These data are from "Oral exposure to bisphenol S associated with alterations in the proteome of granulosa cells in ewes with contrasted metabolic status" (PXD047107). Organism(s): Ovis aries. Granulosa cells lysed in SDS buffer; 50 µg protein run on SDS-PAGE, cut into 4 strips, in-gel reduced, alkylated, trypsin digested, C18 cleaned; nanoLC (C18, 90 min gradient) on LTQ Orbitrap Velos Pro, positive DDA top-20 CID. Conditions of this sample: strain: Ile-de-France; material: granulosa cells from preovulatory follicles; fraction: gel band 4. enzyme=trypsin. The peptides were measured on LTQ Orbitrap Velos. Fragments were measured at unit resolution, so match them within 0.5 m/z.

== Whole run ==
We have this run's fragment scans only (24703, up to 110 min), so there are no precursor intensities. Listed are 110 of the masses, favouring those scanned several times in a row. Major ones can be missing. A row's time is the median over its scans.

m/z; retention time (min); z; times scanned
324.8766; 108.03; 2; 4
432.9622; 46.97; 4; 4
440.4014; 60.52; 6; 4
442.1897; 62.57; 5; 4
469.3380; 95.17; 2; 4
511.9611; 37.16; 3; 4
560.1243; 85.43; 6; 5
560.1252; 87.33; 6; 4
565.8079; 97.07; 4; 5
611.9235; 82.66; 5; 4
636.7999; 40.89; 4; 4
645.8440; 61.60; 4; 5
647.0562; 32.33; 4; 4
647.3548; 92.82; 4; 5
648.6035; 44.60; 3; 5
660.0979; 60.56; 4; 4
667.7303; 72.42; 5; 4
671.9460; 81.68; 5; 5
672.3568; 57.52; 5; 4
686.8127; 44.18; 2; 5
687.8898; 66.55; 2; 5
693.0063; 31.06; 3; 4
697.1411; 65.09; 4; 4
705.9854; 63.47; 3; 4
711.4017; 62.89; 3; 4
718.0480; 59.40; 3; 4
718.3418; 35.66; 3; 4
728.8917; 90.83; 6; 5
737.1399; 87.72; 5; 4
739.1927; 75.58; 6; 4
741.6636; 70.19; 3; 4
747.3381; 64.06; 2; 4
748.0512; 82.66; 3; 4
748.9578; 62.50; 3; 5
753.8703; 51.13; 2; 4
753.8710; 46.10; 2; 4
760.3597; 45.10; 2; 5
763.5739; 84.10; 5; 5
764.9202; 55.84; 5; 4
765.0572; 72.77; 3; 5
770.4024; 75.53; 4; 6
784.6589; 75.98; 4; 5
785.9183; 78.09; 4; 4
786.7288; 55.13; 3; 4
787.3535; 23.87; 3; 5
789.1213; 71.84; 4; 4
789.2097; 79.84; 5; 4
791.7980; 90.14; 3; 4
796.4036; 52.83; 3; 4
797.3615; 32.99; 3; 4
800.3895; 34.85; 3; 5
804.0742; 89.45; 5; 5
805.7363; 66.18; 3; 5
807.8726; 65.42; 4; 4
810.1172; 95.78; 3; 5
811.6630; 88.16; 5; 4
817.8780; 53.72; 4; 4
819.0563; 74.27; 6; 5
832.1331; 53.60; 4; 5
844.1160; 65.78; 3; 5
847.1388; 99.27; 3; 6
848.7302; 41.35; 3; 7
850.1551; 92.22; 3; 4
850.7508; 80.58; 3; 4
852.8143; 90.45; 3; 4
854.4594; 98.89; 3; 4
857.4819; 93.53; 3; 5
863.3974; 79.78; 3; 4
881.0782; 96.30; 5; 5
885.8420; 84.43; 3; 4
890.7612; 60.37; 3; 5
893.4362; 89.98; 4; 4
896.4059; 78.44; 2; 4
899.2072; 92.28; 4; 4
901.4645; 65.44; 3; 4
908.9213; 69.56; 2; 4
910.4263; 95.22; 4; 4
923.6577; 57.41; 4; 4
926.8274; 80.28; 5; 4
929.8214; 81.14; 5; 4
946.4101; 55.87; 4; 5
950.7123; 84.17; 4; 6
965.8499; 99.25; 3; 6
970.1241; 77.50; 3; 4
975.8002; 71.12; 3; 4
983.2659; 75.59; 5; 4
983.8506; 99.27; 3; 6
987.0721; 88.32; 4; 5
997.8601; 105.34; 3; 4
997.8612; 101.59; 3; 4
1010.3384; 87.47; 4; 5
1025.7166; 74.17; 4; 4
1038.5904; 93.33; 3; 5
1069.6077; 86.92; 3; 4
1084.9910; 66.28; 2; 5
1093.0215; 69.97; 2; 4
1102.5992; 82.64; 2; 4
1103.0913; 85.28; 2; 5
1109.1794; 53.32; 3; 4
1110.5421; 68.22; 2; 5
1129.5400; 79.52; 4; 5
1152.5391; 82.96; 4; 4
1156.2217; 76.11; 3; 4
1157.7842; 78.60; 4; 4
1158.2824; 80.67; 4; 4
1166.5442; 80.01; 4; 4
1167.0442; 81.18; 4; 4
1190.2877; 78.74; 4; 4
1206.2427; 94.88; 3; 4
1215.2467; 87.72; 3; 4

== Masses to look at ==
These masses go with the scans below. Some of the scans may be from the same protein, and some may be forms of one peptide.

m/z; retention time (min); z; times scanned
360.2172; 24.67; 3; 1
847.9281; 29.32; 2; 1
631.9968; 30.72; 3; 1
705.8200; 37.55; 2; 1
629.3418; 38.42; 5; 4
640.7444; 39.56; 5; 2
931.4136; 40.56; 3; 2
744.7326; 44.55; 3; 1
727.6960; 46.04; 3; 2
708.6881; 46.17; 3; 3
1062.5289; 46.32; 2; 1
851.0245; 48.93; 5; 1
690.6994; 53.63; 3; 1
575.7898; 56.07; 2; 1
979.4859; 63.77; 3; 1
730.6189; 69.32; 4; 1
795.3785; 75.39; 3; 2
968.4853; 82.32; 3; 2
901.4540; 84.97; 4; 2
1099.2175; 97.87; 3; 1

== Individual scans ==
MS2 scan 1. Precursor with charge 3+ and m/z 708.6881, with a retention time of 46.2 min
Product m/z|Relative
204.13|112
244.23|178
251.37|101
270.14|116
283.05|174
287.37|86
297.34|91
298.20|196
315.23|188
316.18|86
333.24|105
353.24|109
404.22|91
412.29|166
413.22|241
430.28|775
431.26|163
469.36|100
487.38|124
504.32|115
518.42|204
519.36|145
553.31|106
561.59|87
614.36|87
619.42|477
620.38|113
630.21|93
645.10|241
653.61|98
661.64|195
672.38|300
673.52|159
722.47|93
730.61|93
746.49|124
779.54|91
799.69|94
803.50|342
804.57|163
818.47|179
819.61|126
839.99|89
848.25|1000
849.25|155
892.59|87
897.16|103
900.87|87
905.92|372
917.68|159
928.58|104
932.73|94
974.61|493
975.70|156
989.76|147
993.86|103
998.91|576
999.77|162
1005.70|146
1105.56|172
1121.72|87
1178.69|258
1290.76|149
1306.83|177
Plausible peptides:
1) KWDPYKQGFGNIATNAEGK (0.99)
From: Fibrinogen beta chain (JEQ12_007054, A0A836CUX2)
Peak annotations: 204.13 is y2, 287.37 is a2, 297.34 is b2-H2O, 315.23 is b2 or y3-H2O, 333.24 is y3, 404.22 is y4, 412.29 is b3-H2O, 430.28 is b3, 431.26 is b3 M+1, 518.42 is y5, 561.59 is y11++, 619.42 is y6, 620.38 is y6 M+1, 645.10 is y13-H2O++, 661.64 is b11++, 672.38 is b5-H2O or y7-H2O, 799.69 is y15++, 803.50 is y8, 804.57 is y8 M+1, 818.47 is b6, 848.25 is y16++, 905.92 is y17++, 917.68 is y9, 928.58 is b7-H2O, 974.61 is y10, 975.70 is y10 M+1, 989.76 is b18++ or y18-H2O++, 998.91 is y18++, 1121.72 is y11, 1178.69 is y12, 1306.83 is y13

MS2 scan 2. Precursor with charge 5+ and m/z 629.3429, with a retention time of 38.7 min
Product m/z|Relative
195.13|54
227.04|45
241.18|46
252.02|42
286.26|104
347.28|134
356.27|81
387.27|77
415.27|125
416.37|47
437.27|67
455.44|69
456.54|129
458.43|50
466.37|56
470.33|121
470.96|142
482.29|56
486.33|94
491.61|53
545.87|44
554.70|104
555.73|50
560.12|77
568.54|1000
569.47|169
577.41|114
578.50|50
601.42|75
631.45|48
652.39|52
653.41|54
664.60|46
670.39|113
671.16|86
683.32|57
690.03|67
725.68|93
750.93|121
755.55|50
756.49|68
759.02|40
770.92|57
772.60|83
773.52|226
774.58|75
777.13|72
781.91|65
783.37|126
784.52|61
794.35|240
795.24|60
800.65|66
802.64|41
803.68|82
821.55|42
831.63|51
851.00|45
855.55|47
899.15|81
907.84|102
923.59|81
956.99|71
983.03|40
Plausible peptides:
1) REEAPSLRPVPPPISGGGYRPRPVTETAR (0.99)
From: Fibrinogen beta chain (JEQ12_007054, A0A836CUX2)
Peak annotations: 286.26 is b2, 347.28 is y3, 415.27 is b3, 416.37 is b3 M+1, 470.33 is b8++, 486.33 is b4, 568.54 is b10++, 577.41 is y5, 578.50 is y5 M+1, 652.39 is b6-H2O, 653.41 is b6-NH3, 670.39 is b6, 756.49 is y7-NH3, 759.02 is y14++, 773.52 is y7, 774.58 is y7 M+1, 783.37 is b7, 784.52 is b7 M+1, 802.64 is y15++, 907.84 is y17++

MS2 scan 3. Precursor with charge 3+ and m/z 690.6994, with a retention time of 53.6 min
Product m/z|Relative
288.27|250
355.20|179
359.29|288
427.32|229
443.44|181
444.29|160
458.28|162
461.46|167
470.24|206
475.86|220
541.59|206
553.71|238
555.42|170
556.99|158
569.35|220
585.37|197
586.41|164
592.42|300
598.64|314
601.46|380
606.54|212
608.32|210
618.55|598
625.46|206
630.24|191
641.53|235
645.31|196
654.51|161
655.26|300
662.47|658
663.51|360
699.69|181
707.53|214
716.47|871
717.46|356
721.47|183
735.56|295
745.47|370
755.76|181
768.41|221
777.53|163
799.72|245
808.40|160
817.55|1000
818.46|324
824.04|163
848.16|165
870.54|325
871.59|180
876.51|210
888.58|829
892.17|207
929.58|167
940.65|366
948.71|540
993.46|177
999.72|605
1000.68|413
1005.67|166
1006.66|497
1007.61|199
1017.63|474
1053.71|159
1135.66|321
Plausible peptides:
1) TVKGPDGLTALEATDNQAIR (0.99)
From: Myotrophin (MTPN, A0AC11DNY9)
Peak annotations: 288.27 is y2, 359.29 is y3, 601.46 is y5, 716.47 is y6, 717.46 is y6 M+1, 735.56 is b15++, 817.55 is y7, 818.46 is y7 M+1, 888.58 is y8, 892.17 is b18++, 940.65 is b10, 948.71 is b19++, 1017.63 is y9, 1053.71 is b11

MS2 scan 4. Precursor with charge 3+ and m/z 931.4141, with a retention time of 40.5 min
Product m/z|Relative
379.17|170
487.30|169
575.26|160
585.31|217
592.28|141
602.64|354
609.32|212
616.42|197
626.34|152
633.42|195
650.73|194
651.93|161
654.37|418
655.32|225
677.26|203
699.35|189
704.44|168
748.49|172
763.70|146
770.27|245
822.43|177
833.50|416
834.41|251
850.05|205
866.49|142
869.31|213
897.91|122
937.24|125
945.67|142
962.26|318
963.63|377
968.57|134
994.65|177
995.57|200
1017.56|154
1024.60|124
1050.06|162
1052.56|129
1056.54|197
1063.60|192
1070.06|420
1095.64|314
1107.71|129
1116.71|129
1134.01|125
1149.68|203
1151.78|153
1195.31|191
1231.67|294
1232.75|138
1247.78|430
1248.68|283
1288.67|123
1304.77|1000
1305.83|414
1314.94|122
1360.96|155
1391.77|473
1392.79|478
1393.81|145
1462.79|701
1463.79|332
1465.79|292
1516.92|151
Plausible peptides:
1) WENSHPDEVHVASGPSTEEASGWQR (0.99)
From: Coiled-coil domain-containing protein 27 (JEQ12_003774, A0A835ZXJ4)
Peak annotations: 616.42 is y5-NH3 or b10++, 633.42 is y5, 654.37 is b5, 655.32 is b5 M+1, 704.44 is y6, 833.50 is y7, 834.41 is y7 M+1, 850.05 is y16++, 866.49 is b7, 995.57 is b8, 1063.60 is y9, 1070.06 is y20++, 1231.67 is b10, 1232.75 is b10 M+1, 1247.78 is y11, 1248.68 is y11 M+1, 1304.77 is y12, 1305.83 is y12 M+1, 1391.77 is y13, 1392.79 is y13 M+1, 1462.79 is y14, 1463.79 is y14 M+1

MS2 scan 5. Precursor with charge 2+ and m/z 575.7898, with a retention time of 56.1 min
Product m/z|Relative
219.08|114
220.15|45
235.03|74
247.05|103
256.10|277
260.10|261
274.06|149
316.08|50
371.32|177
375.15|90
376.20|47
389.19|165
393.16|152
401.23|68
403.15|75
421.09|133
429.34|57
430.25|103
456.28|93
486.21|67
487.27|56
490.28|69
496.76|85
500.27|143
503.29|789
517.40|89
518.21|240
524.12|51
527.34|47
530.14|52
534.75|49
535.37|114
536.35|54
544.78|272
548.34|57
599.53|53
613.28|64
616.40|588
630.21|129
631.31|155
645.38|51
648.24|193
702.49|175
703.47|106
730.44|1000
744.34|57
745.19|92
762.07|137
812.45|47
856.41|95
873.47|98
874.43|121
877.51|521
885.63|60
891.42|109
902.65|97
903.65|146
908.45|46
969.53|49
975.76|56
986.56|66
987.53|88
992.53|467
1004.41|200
Plausible peptides:
1) GTDFNLNELK (0.99)
From: Signal recognition particle receptor subunit beta (JEQ12_001804, A0A836AQP3)
Peak annotations: 256.10 is b3-H2O, 260.10 is y2, 274.06 is b3, 389.19 is y3, 393.16 is a4, 403.15 is b4-H2O, 421.09 is b4, 486.21 is y4-NH3, 496.76 is y8++, 503.29 is y4, 518.21 is b5-NH3, 535.37 is b5, 536.35 is b5 M+1, 616.40 is y5, 630.21 is b6-H2O, 631.31 is b6-NH3, 648.24 is b6, 730.44 is y6, 744.34 is b7-H2O, 745.19 is b7-NH3, 873.47 is b8-H2O, 874.43 is b8-NH3, 877.51 is y7, 891.42 is b8, 986.56 is b9-H2O, 987.53 is b9-NH3, 992.53 is y8, 1004.41 is b9

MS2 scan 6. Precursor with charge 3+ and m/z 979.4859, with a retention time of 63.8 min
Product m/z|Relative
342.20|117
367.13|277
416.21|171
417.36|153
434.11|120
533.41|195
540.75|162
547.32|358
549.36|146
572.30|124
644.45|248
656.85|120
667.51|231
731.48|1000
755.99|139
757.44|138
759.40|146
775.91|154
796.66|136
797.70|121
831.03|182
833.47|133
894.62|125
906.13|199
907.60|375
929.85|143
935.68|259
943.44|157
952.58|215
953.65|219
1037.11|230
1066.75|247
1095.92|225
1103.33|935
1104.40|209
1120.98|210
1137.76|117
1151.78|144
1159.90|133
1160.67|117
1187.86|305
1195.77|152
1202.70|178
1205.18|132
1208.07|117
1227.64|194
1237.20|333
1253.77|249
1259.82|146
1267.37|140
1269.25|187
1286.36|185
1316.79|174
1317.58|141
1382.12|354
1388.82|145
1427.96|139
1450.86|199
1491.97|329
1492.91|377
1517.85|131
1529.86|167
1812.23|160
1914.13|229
Plausible peptides:
1) GDKVM[+15.9949]AIYEGFTVQN[+0.9840]EANKYQLSVSK (0.75)
2) GDKVM[+15.9949]AIYEGFTVQ[+0.9840]NEANKYQLSVSK (0.10)
3) something unlisted (0.15)
The peaks do not settle the modification site.
From: Fibrinogen beta chain (JEQ12_007054, A0A836CUX2)
Peak annotations, taking the likeliest candidate: 533.41 is y5, 540.75 is b10++, 547.32 is b5, 644.45 is y6-NH3, 731.48 is b7, 894.62 is b8, 952.58 is y8, 1066.75 is y9, 1103.33 is y19++, 1137.76 is y10, 1195.77 is y21++, 1202.70 is b21++, 1227.64 is b11, 1269.25 is y22++, 1427.96 is b13, 1914.13 is y17

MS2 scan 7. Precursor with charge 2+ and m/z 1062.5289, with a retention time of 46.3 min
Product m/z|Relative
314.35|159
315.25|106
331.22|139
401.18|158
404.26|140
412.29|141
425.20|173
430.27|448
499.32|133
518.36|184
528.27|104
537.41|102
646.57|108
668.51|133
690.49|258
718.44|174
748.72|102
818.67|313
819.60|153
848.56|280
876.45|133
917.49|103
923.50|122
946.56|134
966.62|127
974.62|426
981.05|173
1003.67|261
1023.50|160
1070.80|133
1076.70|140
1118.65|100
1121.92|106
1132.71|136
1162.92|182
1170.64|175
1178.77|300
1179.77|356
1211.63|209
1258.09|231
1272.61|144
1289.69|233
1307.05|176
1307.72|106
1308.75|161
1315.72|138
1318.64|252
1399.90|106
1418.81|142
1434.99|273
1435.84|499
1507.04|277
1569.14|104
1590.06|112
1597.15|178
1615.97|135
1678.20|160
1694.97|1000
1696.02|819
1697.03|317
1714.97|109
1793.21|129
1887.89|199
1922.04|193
The same neutral mass as scan 1, at another charge and at about the same time. Recurring here: scan 1's b3, b6, y4, y5, y9, y10 and y12.
Plausible peptides:
1) KWDPYKQGFGNIATNAEGK (0.99)
From: Fibrinogen beta chain (JEQ12_007054, A0A836CUX2)
Peak annotations: 404.26 is y4, 412.29 is b3-H2O, 430.27 is b3, 499.32 is a4, 518.36 is y5, 690.49 is b5 or y7, 818.67 is b6, 819.60 is b6 M+1, 917.49 is y9, 946.56 is b7, 974.62 is y10, 1003.67 is b8, 1132.71 is b9-H2O, 1178.77 is y12, 1179.77 is a10, 1434.99 is y14 or b12, 1694.97 is y16, 1696.02 is y16 M+1

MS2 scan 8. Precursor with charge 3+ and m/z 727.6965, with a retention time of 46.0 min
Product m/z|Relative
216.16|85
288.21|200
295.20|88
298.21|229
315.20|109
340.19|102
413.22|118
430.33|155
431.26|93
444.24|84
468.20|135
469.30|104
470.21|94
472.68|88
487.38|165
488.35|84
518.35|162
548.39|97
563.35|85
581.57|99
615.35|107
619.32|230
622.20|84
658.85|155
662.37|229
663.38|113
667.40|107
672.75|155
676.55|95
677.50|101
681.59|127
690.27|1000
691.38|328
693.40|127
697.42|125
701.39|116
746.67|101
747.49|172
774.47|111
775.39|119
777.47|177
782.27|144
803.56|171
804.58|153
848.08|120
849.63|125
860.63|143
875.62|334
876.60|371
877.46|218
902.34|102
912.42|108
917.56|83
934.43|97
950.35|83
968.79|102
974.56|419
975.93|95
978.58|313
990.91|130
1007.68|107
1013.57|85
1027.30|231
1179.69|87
Plausible peptides:
1) KWDPYK[+57.0215]QGFGNIATNAEGK (0.35)
2) KWD[+57.0215]PYKQGFGNIATNAEGK (0.20)
3) [+57.0215]-KWDPYKQGFGNIATNAEGK (0.05)
4) something unlisted (0.40)
The peaks do not settle the modification site.
From: Fibrinogen beta chain (JEQ12_007054, A0A836CUX2), if the peptide is right
Peak annotations, taking the likeliest candidate: 298.21 is b2-NH3, 315.20 is b2, 413.22 is b3-NH3, 430.33 is b3, 518.35 is y5, 619.32 is y6, 746.67 is y14++ or b12++, 782.27 is b13++, 803.56 is y8, 875.62 is b6, 876.60 is y16++, 917.56 is y9, 974.56 is y10, 1027.30 is y18++

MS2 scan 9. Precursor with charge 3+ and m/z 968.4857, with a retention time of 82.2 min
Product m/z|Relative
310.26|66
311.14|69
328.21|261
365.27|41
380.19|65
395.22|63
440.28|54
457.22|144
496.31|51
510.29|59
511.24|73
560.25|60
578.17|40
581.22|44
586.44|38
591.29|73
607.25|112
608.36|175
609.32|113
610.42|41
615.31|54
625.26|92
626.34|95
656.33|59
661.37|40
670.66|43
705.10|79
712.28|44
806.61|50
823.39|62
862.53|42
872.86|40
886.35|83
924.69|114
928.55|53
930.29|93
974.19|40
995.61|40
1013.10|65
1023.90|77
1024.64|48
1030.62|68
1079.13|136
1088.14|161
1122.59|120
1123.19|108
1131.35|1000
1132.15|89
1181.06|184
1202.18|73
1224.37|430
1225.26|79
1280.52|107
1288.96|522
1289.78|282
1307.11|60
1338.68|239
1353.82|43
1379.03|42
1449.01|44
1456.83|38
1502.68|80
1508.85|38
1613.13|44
Plausible peptides:
1) NNVESVSQTSSSTFEYITQLKNIWK (0.90)
From: Fibrinogen beta chain (JEQ12_007054, A0A836CUX2)
Peak annotations: 310.26 is b3-H2O, 311.14 is b3-NH3, 328.21 is b3, 457.22 is b4, 560.25 is y4, 615.31 is a6, 625.26 is b6-H2O, 626.34 is b6-NH3, 661.37 is b13++, 712.28 is b7-H2O, 886.35 is y14++, 924.69 is y24-H2O+++, 928.55 is b17-H2O++, 1030.62 is y8, 1131.35 is y19++, 1181.06 is y20++, 1224.37 is y21++, 1288.96 is y22++, 1338.68 is y23++

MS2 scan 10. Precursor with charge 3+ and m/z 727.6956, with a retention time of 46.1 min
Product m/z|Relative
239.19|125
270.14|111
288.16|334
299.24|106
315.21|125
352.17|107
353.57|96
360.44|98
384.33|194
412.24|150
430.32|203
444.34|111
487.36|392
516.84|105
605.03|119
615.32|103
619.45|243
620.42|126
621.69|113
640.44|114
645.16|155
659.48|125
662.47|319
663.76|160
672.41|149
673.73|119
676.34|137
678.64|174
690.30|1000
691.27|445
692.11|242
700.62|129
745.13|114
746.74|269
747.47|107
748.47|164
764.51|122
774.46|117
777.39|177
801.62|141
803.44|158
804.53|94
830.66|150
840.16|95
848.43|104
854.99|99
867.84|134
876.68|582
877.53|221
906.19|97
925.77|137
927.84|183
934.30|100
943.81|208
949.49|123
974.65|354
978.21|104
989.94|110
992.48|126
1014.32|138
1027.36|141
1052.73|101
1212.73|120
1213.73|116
Plausible peptides: no reliable match

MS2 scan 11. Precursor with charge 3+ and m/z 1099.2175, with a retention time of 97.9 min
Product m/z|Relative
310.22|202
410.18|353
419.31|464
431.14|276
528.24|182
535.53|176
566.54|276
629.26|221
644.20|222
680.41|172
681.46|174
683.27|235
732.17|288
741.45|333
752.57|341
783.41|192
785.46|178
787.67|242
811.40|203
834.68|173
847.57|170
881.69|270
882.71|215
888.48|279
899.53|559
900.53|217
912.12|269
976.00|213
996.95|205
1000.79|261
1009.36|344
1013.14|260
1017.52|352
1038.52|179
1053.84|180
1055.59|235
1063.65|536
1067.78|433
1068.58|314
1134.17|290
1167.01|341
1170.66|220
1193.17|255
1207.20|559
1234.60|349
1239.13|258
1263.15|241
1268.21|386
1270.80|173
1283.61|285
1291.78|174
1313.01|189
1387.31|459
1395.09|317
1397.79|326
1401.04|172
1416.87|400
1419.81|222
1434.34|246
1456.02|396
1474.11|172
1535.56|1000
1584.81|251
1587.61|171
Plausible peptides:
1) LLDDSGNIAEELSILKWNTDSVEEFLSEK selected as M+1 (0.85)
2) something unlisted (0.15)
From: Selenoprotein F (SELENOF, A0AC11B0S6)
Peak annotations: 752.57 is y6, 847.57 is b16-H2O++ or y14-H2O++, 881.69 is y7, 899.53 is b9, 900.53 is b9 M+1, 1013.14 is y17++, 1067.78 is y9, 1068.58 is y9 M+1, 1134.17 is y19++, 1234.60 is y21++, 1270.80 is b12, 1283.61 is y11, 1397.79 is y12, 1419.81 is y25++

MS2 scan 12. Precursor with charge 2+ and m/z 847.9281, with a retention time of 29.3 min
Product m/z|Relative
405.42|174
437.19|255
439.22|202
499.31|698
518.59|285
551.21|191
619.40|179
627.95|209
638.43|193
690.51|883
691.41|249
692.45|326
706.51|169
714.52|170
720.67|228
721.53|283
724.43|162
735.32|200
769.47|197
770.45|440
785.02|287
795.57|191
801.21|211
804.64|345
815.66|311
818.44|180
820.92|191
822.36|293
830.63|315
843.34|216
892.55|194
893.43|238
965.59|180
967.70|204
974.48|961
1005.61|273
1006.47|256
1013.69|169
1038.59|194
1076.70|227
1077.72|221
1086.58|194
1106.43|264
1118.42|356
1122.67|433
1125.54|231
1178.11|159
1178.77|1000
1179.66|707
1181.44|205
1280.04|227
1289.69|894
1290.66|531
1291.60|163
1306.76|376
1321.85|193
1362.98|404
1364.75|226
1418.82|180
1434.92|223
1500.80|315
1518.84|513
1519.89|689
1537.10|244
Compared with scan 1, this peptide measures about 429.20 Da lighter. The peaks in common include that scan's y6, y10, y12 and y13.
Plausible peptides:
1) PYKQGFGNIATNAEGK (0.99)
From: Fibrinogen beta chain (JEQ12_007054, A0A836CUX2)
Peak annotations: 619.40 is y6, 690.51 is y7, 691.41 is y7 M+1, 721.53 is b6, 892.55 is b8, 974.48 is y10, 1005.61 is b9, 1076.70 is b10, 1178.77 is y12, 1179.66 is y12 M+1, 1306.76 is y13, 1434.92 is y14

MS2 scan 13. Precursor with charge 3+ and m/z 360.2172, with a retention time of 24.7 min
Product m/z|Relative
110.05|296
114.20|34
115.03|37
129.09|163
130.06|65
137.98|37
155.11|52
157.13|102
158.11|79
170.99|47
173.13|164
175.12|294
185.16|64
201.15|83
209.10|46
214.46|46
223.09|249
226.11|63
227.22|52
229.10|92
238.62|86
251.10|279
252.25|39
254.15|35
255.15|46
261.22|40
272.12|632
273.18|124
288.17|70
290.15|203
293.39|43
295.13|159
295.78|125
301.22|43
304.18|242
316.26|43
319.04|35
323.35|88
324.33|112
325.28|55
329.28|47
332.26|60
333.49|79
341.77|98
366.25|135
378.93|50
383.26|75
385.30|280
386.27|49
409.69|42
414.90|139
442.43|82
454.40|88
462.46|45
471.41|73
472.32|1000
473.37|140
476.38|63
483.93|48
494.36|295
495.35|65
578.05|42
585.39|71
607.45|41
Plausible peptides:
1) HIDKLSLPR (0.99)
From: Uncharacterized protein (A0AC11BDH1)
Peak annotations: 110.05 is imm(H), 157.13 is y1-H2O, 175.12 is y1, 223.09 is a2, 238.62 is b4-H2O++ or y6+++, 251.10 is b2, 254.15 is y2-H2O, 255.15 is y2-NH3, 272.12 is y2, 304.18 is b5++, 366.25 is b3, 385.30 is y3, 386.27 is y3 M+1, 414.90 is y7++, 471.41 is y8++, 472.32 is y4, 473.37 is y4 M+1, 494.36 is b4, 495.35 is b4 M+1, 585.39 is y5, 607.45 is b5

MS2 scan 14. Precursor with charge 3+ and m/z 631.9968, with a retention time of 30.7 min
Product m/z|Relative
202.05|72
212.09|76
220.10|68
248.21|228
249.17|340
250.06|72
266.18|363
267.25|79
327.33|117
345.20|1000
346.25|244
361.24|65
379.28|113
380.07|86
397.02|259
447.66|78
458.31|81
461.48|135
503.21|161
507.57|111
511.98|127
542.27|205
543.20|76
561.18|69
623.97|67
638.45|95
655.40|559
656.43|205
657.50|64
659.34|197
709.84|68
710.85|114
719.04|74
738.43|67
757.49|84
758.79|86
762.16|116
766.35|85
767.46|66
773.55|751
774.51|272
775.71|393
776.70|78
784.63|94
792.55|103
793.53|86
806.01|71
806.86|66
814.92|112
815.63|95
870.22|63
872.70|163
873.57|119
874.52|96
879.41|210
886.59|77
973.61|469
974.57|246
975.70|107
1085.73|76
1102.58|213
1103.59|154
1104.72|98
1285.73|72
Plausible peptides:
1) HQLYIHETVNSNIPTK (0.99)
From: Fibrinogen beta chain (JEQ12_007054, A0A836CUX2)
Peak annotations: 248.21 is y2, 249.17 is b2-NH3, 266.18 is b2, 327.33 is y3-H2O, 345.20 is y3, 361.24 is b3-H2O, 379.28 is b3, 397.02 is b6++, 458.31 is y4, 461.48 is b7++, 511.98 is b8++, 542.27 is b4, 543.20 is b4 M+1, 638.45 is b5-NH3, 655.40 is b5, 656.43 is b5 M+1, 659.34 is y6, 709.84 is b12-H2O++, 719.04 is b12++, 758.79 is y13++, 773.55 is y7, 774.51 is y7 M+1, 775.71 is b13++, 792.55 is b6, 806.01 is y14-H2O++, 814.92 is y14++ or b14-H2O++, 870.22 is y15-H2O++, 879.41 is y15++, 973.61 is y9, 974.57 is y9 M+1, 1102.58 is y10, 1103.59 is y10 M+1

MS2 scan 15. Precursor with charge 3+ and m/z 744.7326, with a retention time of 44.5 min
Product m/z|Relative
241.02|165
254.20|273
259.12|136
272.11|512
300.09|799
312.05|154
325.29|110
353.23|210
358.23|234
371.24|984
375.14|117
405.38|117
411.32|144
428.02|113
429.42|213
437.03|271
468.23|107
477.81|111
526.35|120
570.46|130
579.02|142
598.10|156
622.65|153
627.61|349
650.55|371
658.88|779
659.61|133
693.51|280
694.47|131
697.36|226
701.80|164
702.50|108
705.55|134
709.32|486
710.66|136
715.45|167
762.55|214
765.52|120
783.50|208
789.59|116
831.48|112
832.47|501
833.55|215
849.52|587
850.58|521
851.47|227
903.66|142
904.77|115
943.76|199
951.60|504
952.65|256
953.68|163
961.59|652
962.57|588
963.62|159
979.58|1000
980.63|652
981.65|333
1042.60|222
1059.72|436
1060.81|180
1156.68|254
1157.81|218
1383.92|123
Plausible peptides:
1) EEAPSLRPVPPPISGGGYRPR (0.99)
From: Fibrinogen beta chain (JEQ12_007054, A0A836CUX2)
Peak annotations: 254.20 is y2-H2O, 259.12 is b2, 272.11 is y2, 353.23 is y6++, 411.32 is y3-NH3, 579.02 is y11++, 627.61 is y12++, 658.88 is y19+++, 701.80 is y20+++, 705.55 is y6, 762.55 is y7, 765.52 is b7-H2O, 783.50 is b7, 831.48 is y8-H2O, 832.47 is y8-NH3, 833.55 is y8-NH3 M+1, 849.52 is y8, 903.66 is y17++, 951.60 is a9 or y18++, 961.59 is b9-H2O, 962.57 is y9, 963.62 is y9 M+1, 979.58 is b9, 980.63 is b9 M+1, 1042.60 is y10-NH3, 1059.72 is y10, 1060.81 is y10 M+1, 1156.68 is y11, 1157.81 is y11 M+1, 1383.92 is b13

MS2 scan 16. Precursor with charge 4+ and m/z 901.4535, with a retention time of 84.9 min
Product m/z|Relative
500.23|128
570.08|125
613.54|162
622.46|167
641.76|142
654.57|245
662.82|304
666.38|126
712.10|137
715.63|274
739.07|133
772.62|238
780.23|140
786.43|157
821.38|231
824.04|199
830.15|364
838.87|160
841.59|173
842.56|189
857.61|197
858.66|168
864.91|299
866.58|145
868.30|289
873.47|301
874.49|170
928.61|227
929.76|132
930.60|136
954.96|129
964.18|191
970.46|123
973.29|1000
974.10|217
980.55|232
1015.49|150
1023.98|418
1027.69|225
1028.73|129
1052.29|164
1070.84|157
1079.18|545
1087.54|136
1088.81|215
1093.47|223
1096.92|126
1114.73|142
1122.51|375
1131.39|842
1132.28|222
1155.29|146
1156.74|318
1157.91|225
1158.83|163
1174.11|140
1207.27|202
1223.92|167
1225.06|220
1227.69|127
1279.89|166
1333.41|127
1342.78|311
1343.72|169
Relative to scan 9, the neutral mass is about 699.35 Da heavier. Shared peaks include scan 9's y19++. Moved by the same mass: scan 9's b3 to 1027.69 (b9 here), b4 to 1156.74 (b10 here).
Plausible peptides:
1) SVEDLRNNVESVSQTSSSTFEYITQLKNIWK (0.90)
From: Fibrinogen beta chain (JEQ12_007054, A0A836CUX2)
Peak annotations: 622.46 is b11++, 715.63 is b13++, 830.15 is b15++, 873.47 is b16++, 928.61 is b8, 973.29 is y16++, 1023.98 is y17++, 1027.69 is b9, 1028.73 is b9 M+1, 1096.92 is y28+++, 1131.39 is y19++, 1156.74 is b10, 1157.91 is b10 M+1, 1342.78 is b12, 1343.72 is b12 M+1

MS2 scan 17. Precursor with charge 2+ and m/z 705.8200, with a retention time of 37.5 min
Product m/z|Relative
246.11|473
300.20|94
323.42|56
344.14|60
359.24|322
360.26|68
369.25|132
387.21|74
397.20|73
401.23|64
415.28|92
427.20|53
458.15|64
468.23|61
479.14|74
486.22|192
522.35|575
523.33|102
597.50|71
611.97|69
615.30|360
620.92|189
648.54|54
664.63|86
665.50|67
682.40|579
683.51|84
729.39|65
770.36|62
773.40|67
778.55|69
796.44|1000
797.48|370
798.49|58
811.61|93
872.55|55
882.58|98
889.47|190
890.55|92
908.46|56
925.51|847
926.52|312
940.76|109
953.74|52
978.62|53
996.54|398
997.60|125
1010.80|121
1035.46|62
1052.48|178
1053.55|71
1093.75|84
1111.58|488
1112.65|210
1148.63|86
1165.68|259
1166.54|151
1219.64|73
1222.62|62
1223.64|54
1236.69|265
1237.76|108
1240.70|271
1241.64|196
Plausible peptides:
1) AVEDAENC[+57.0215]YLAR (0.99)
From: Signal recognition particle receptor subunit beta (JEQ12_001804, A0A836AQP3)
Peak annotations: 246.11 is y2, 300.20 is b3, 359.24 is y3, 360.26 is y3 M+1, 387.21 is a4, 397.20 is b4-H2O, 415.28 is b4, 468.23 is b5-H2O, 486.22 is b5, 522.35 is y4, 523.33 is y4 M+1, 615.30 is b6, 620.92 is y10++, 682.40 is y5, 683.51 is y5 M+1, 729.39 is b7, 796.44 is y6, 797.48 is y6 M+1, 889.47 is b8, 890.55 is b8 M+1, 908.46 is y7-NH3, 925.51 is y7, 926.52 is y7 M+1, 978.62 is y8-H2O, 996.54 is y8, 997.60 is y8 M+1, 1035.46 is b9-NH3, 1052.48 is b9, 1053.55 is b9 M+1, 1111.58 is y9, 1112.65 is y9 M+1, 1148.63 is b10-NH3, 1165.68 is b10, 1166.54 is b10 M+1, 1219.64 is b11-NH3, 1222.62 is y10-H2O, 1236.69 is b11, 1237.76 is b11 M+1, 1240.70 is y10, 1241.64 is y10 M+1

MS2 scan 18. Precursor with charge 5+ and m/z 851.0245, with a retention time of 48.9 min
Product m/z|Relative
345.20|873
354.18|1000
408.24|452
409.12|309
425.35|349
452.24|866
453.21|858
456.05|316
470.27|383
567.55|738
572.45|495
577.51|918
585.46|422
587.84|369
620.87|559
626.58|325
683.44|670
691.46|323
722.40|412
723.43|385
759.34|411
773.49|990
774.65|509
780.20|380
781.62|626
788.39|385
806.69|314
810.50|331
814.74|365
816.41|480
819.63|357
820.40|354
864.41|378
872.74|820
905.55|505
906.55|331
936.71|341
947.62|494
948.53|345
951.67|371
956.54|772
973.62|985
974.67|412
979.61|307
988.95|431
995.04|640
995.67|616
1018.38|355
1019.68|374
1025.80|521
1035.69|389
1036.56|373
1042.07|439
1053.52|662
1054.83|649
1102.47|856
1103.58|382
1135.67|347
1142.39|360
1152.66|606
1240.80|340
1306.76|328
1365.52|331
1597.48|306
Plausible peptides:
1) QNQVKDNENVVNEYSSHLEKHQLYIHETVNSNIPTK selected as M+2 (0.80)
2) something unlisted (0.20)
From: Fibrinogen beta chain (JEQ12_007054, A0A836CUX2), if the peptide is right
Peak annotations: 345.20 is y3, 470.27 is b4, 572.45 is y5, 585.46 is b10++, 773.49 is y7, 774.65 is y7 M+1, 956.54 is b8, 973.62 is y9, 974.67 is y9 M+1

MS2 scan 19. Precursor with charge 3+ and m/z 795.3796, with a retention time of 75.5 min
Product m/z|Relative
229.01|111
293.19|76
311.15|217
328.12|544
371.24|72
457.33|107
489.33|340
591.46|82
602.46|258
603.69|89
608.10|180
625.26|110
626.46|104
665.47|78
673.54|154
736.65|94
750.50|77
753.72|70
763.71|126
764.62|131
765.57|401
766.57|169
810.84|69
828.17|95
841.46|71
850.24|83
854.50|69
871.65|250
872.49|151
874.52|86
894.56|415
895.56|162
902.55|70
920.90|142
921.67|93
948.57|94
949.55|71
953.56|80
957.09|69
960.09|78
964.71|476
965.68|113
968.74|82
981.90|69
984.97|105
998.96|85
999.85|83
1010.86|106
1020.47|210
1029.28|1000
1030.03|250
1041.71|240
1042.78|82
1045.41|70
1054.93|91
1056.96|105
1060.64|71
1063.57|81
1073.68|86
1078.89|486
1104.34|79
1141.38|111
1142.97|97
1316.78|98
Plausible peptides: no reliable match

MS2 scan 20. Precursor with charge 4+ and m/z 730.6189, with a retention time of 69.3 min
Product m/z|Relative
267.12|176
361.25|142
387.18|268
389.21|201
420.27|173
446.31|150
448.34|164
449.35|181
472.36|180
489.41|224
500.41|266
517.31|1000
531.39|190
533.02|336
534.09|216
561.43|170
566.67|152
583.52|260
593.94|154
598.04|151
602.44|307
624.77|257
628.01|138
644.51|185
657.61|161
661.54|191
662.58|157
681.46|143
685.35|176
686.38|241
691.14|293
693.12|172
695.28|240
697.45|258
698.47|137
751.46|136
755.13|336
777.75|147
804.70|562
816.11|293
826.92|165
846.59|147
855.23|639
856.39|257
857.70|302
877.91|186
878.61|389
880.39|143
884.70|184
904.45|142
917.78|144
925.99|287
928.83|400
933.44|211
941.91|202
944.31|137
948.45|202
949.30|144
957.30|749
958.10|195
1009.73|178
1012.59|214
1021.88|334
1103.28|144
Plausible peptides:
1) GDKVMAIYEGFTVQNEANKYQLSVSK (0.99)
From: Fibrinogen beta chain (JEQ12_007054, A0A836CUX2)
Peak annotations: 420.27 is y4, 531.39 is b5, 533.02 is b10++, 602.44 is b6, 644.51 is y6-NH3, 661.54 is y6, 691.14 is y12++, 697.45 is b7-H2O or b13-H2O++, 755.13 is y13++, 804.70 is y14++, 855.23 is y15++, 878.61 is b8, 928.83 is y16++, 957.30 is y17++, 1021.88 is y18++, 1103.28 is y19++

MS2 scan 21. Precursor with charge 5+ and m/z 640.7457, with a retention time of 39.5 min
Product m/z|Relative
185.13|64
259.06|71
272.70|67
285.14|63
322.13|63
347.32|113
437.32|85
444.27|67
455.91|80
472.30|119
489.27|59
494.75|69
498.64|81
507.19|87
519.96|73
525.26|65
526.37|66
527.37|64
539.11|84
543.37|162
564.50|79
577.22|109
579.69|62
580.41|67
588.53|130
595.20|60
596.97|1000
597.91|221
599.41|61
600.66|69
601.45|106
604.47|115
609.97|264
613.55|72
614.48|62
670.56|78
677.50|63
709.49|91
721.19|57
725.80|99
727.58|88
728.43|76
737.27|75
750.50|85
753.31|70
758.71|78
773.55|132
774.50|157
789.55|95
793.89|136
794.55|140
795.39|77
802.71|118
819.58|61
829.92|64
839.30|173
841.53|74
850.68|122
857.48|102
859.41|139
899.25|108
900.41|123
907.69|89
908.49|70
Against scan 2, this peptide measures about 57.01 Da heavier. Shared peaks include scan 2's y3, y7, y15++ and y17++. Moved by the same mass, divided by the ion's charge: that scan's b3 to 472.30, b4 to 543.37, b6 to 727.58, b10++ to 596.97.
Plausible peptides:
1) [+57.0215]-REEAPSLRPVPPPISGGGYRPRPVTETAR (0.60)
2) RE[+57.0215]EAPSLRPVPPPISGGGYRPRPVTETAR (0.05)
3) REE[+57.0215]APSLRPVPPPISGGGYRPRPVTETAR (0.05)
4) something unlisted (0.30)
The peaks do not settle the modification site.
From: Fibrinogen beta chain (JEQ12_007054, A0A836CUX2), if the peptide is right
Peak annotations, taking the likeliest candidate: 347.32 is y3, 444.27 is a3, 472.30 is b3, 526.37 is b4-NH3, 543.37 is b4, 596.97 is b10++, 709.49 is b6-H2O, 725.80 is b20+++, 727.58 is b6, 773.55 is y7, 802.71 is y15++, 859.41 is y16++, 907.69 is y17++

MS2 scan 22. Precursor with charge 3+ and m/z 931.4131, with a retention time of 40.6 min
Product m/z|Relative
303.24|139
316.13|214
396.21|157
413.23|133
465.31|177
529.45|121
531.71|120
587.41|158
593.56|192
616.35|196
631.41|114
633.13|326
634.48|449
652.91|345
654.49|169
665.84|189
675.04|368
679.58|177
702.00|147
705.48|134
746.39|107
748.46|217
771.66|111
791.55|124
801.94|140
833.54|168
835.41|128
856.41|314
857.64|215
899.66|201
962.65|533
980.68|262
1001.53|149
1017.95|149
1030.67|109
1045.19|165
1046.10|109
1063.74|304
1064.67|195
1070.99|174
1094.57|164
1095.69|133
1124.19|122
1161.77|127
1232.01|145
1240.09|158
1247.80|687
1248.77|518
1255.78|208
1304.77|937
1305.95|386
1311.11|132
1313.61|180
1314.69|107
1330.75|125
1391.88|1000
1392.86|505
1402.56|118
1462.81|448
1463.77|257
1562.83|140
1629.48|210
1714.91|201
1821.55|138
The same precursor as scan 4 and at about the same time. Shared peaks include that scan's b5, y7, y9, y11, y12, y13 and y14.
Plausible peptides:
1) WENSHPDEVHVASGPSTEEASGWQR (0.99)
From: Coiled-coil domain-containing protein 27 (JEQ12_003774, A0A835ZXJ4)
Peak annotations: 303.24 is y2, 316.13 is b2, 413.23 is b3-NH3, 529.45 is y4-NH3, 616.35 is b10++ or y5-NH3, 652.91 is y12++, 654.49 is b5, 665.84 is b11++, 833.54 is y7, 899.66 is y17++, 962.65 is y8, 980.68 is b18++, 1045.19 is b19++, 1063.74 is y9, 1064.67 is y9 M+1, 1094.57 is b9, 1095.69 is b9 M+1, 1124.19 is b21++, 1247.80 is y11, 1248.77 is y11 M+1, 1304.77 is y12, 1305.95 is y12 M+1, 1330.75 is b11, 1391.88 is y13, 1392.86 is y13 M+1, 1462.81 is y14, 1463.77 is y14 M+1

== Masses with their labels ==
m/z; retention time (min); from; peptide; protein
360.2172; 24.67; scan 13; HIDKLSLPR; Uncharacterized protein (A0AC11BDH1)
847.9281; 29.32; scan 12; PYKQGFGNIATNAEGK; Fibrinogen beta chain (A0A836CUX2)
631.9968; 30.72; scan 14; HQLYIHETVNSNIPTK; Fibrinogen beta chain (A0A836CUX2)
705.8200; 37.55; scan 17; AVEDAENC[+57.0215]YLAR; Signal recognition particle receptor subunit beta (A0A836AQP3)
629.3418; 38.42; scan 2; REEAPSLRPVPPPISGGGYRPRPVTETAR; Fibrinogen beta chain (A0A836CUX2)
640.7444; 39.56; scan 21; [+57.0215]-REEAPSLRPVPPPISGGGYRPRPVTETAR (uncertain); Fibrinogen beta chain (A0A836CUX2), if the peptide is right
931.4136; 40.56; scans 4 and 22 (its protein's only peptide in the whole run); WENSHPDEVHVASGPSTEEASGWQR; Coiled-coil domain-containing protein 27 (A0A835ZXJ4) (rests on one peptide)
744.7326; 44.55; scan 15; EEAPSLRPVPPPISGGGYRPR; Fibrinogen beta chain (A0A836CUX2)
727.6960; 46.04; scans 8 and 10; KWDPYK[+57.0215]QGFGNIATNAEGK (only a guess); Fibrinogen beta chain (A0A836CUX2), if the peptide is right
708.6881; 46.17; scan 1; KWDPYKQGFGNIATNAEGK; Fibrinogen beta chain (A0A836CUX2)
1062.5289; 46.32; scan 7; KWDPYKQGFGNIATNAEGK; Fibrinogen beta chain (A0A836CUX2)
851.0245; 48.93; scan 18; QNQVKDNENVVNEYSSHLEKHQLYIHETVNSNIPTK selected as M+2 (uncertain); Fibrinogen beta chain (A0A836CUX2), if the peptide is right
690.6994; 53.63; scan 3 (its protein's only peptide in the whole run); TVKGPDGLTALEATDNQAIR; MTPN (rests on one peptide)
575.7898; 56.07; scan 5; GTDFNLNELK; Signal recognition particle receptor subunit beta (A0A836AQP3)
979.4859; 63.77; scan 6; GDKVM[+15.9949]AIYEGFTVQN[+0.9840]EANKYQLSVSK (site uncertain); Fibrinogen beta chain (A0A836CUX2)
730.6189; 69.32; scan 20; GDKVMAIYEGFTVQNEANKYQLSVSK; Fibrinogen beta chain (A0A836CUX2)
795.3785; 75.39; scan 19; unlabelled; -
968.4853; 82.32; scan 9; NNVESVSQTSSSTFEYITQLKNIWK; Fibrinogen beta chain (A0A836CUX2)
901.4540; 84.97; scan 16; SVEDLRNNVESVSQTSSSTFEYITQLKNIWK; Fibrinogen beta chain (A0A836CUX2)
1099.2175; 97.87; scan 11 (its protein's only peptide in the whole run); LLDDSGNIAEELSILKWNTDSVEEFLSEK selected as M+1; SELENOF (rests on one peptide)

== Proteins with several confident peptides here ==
- Scans 1, 2, 6, 7, 9, 12, 14, 15, 16 and 20: 8 peptides of Fibrinogen beta chain (JEQ12_007054, A0A836CUX2). These scans cover residues 56-84, 129-159, 182-197, 298-316 and 352-377 of its 494 residues. Scans 8, 18 and 21 may belong here too.
- Scans 5 and 17: 2 peptides of Signal recognition particle receptor subunit beta (JEQ12_001804, A0A836AQP3). These scans cover residues 800-809 and 1274-1285 of its 1662 residues.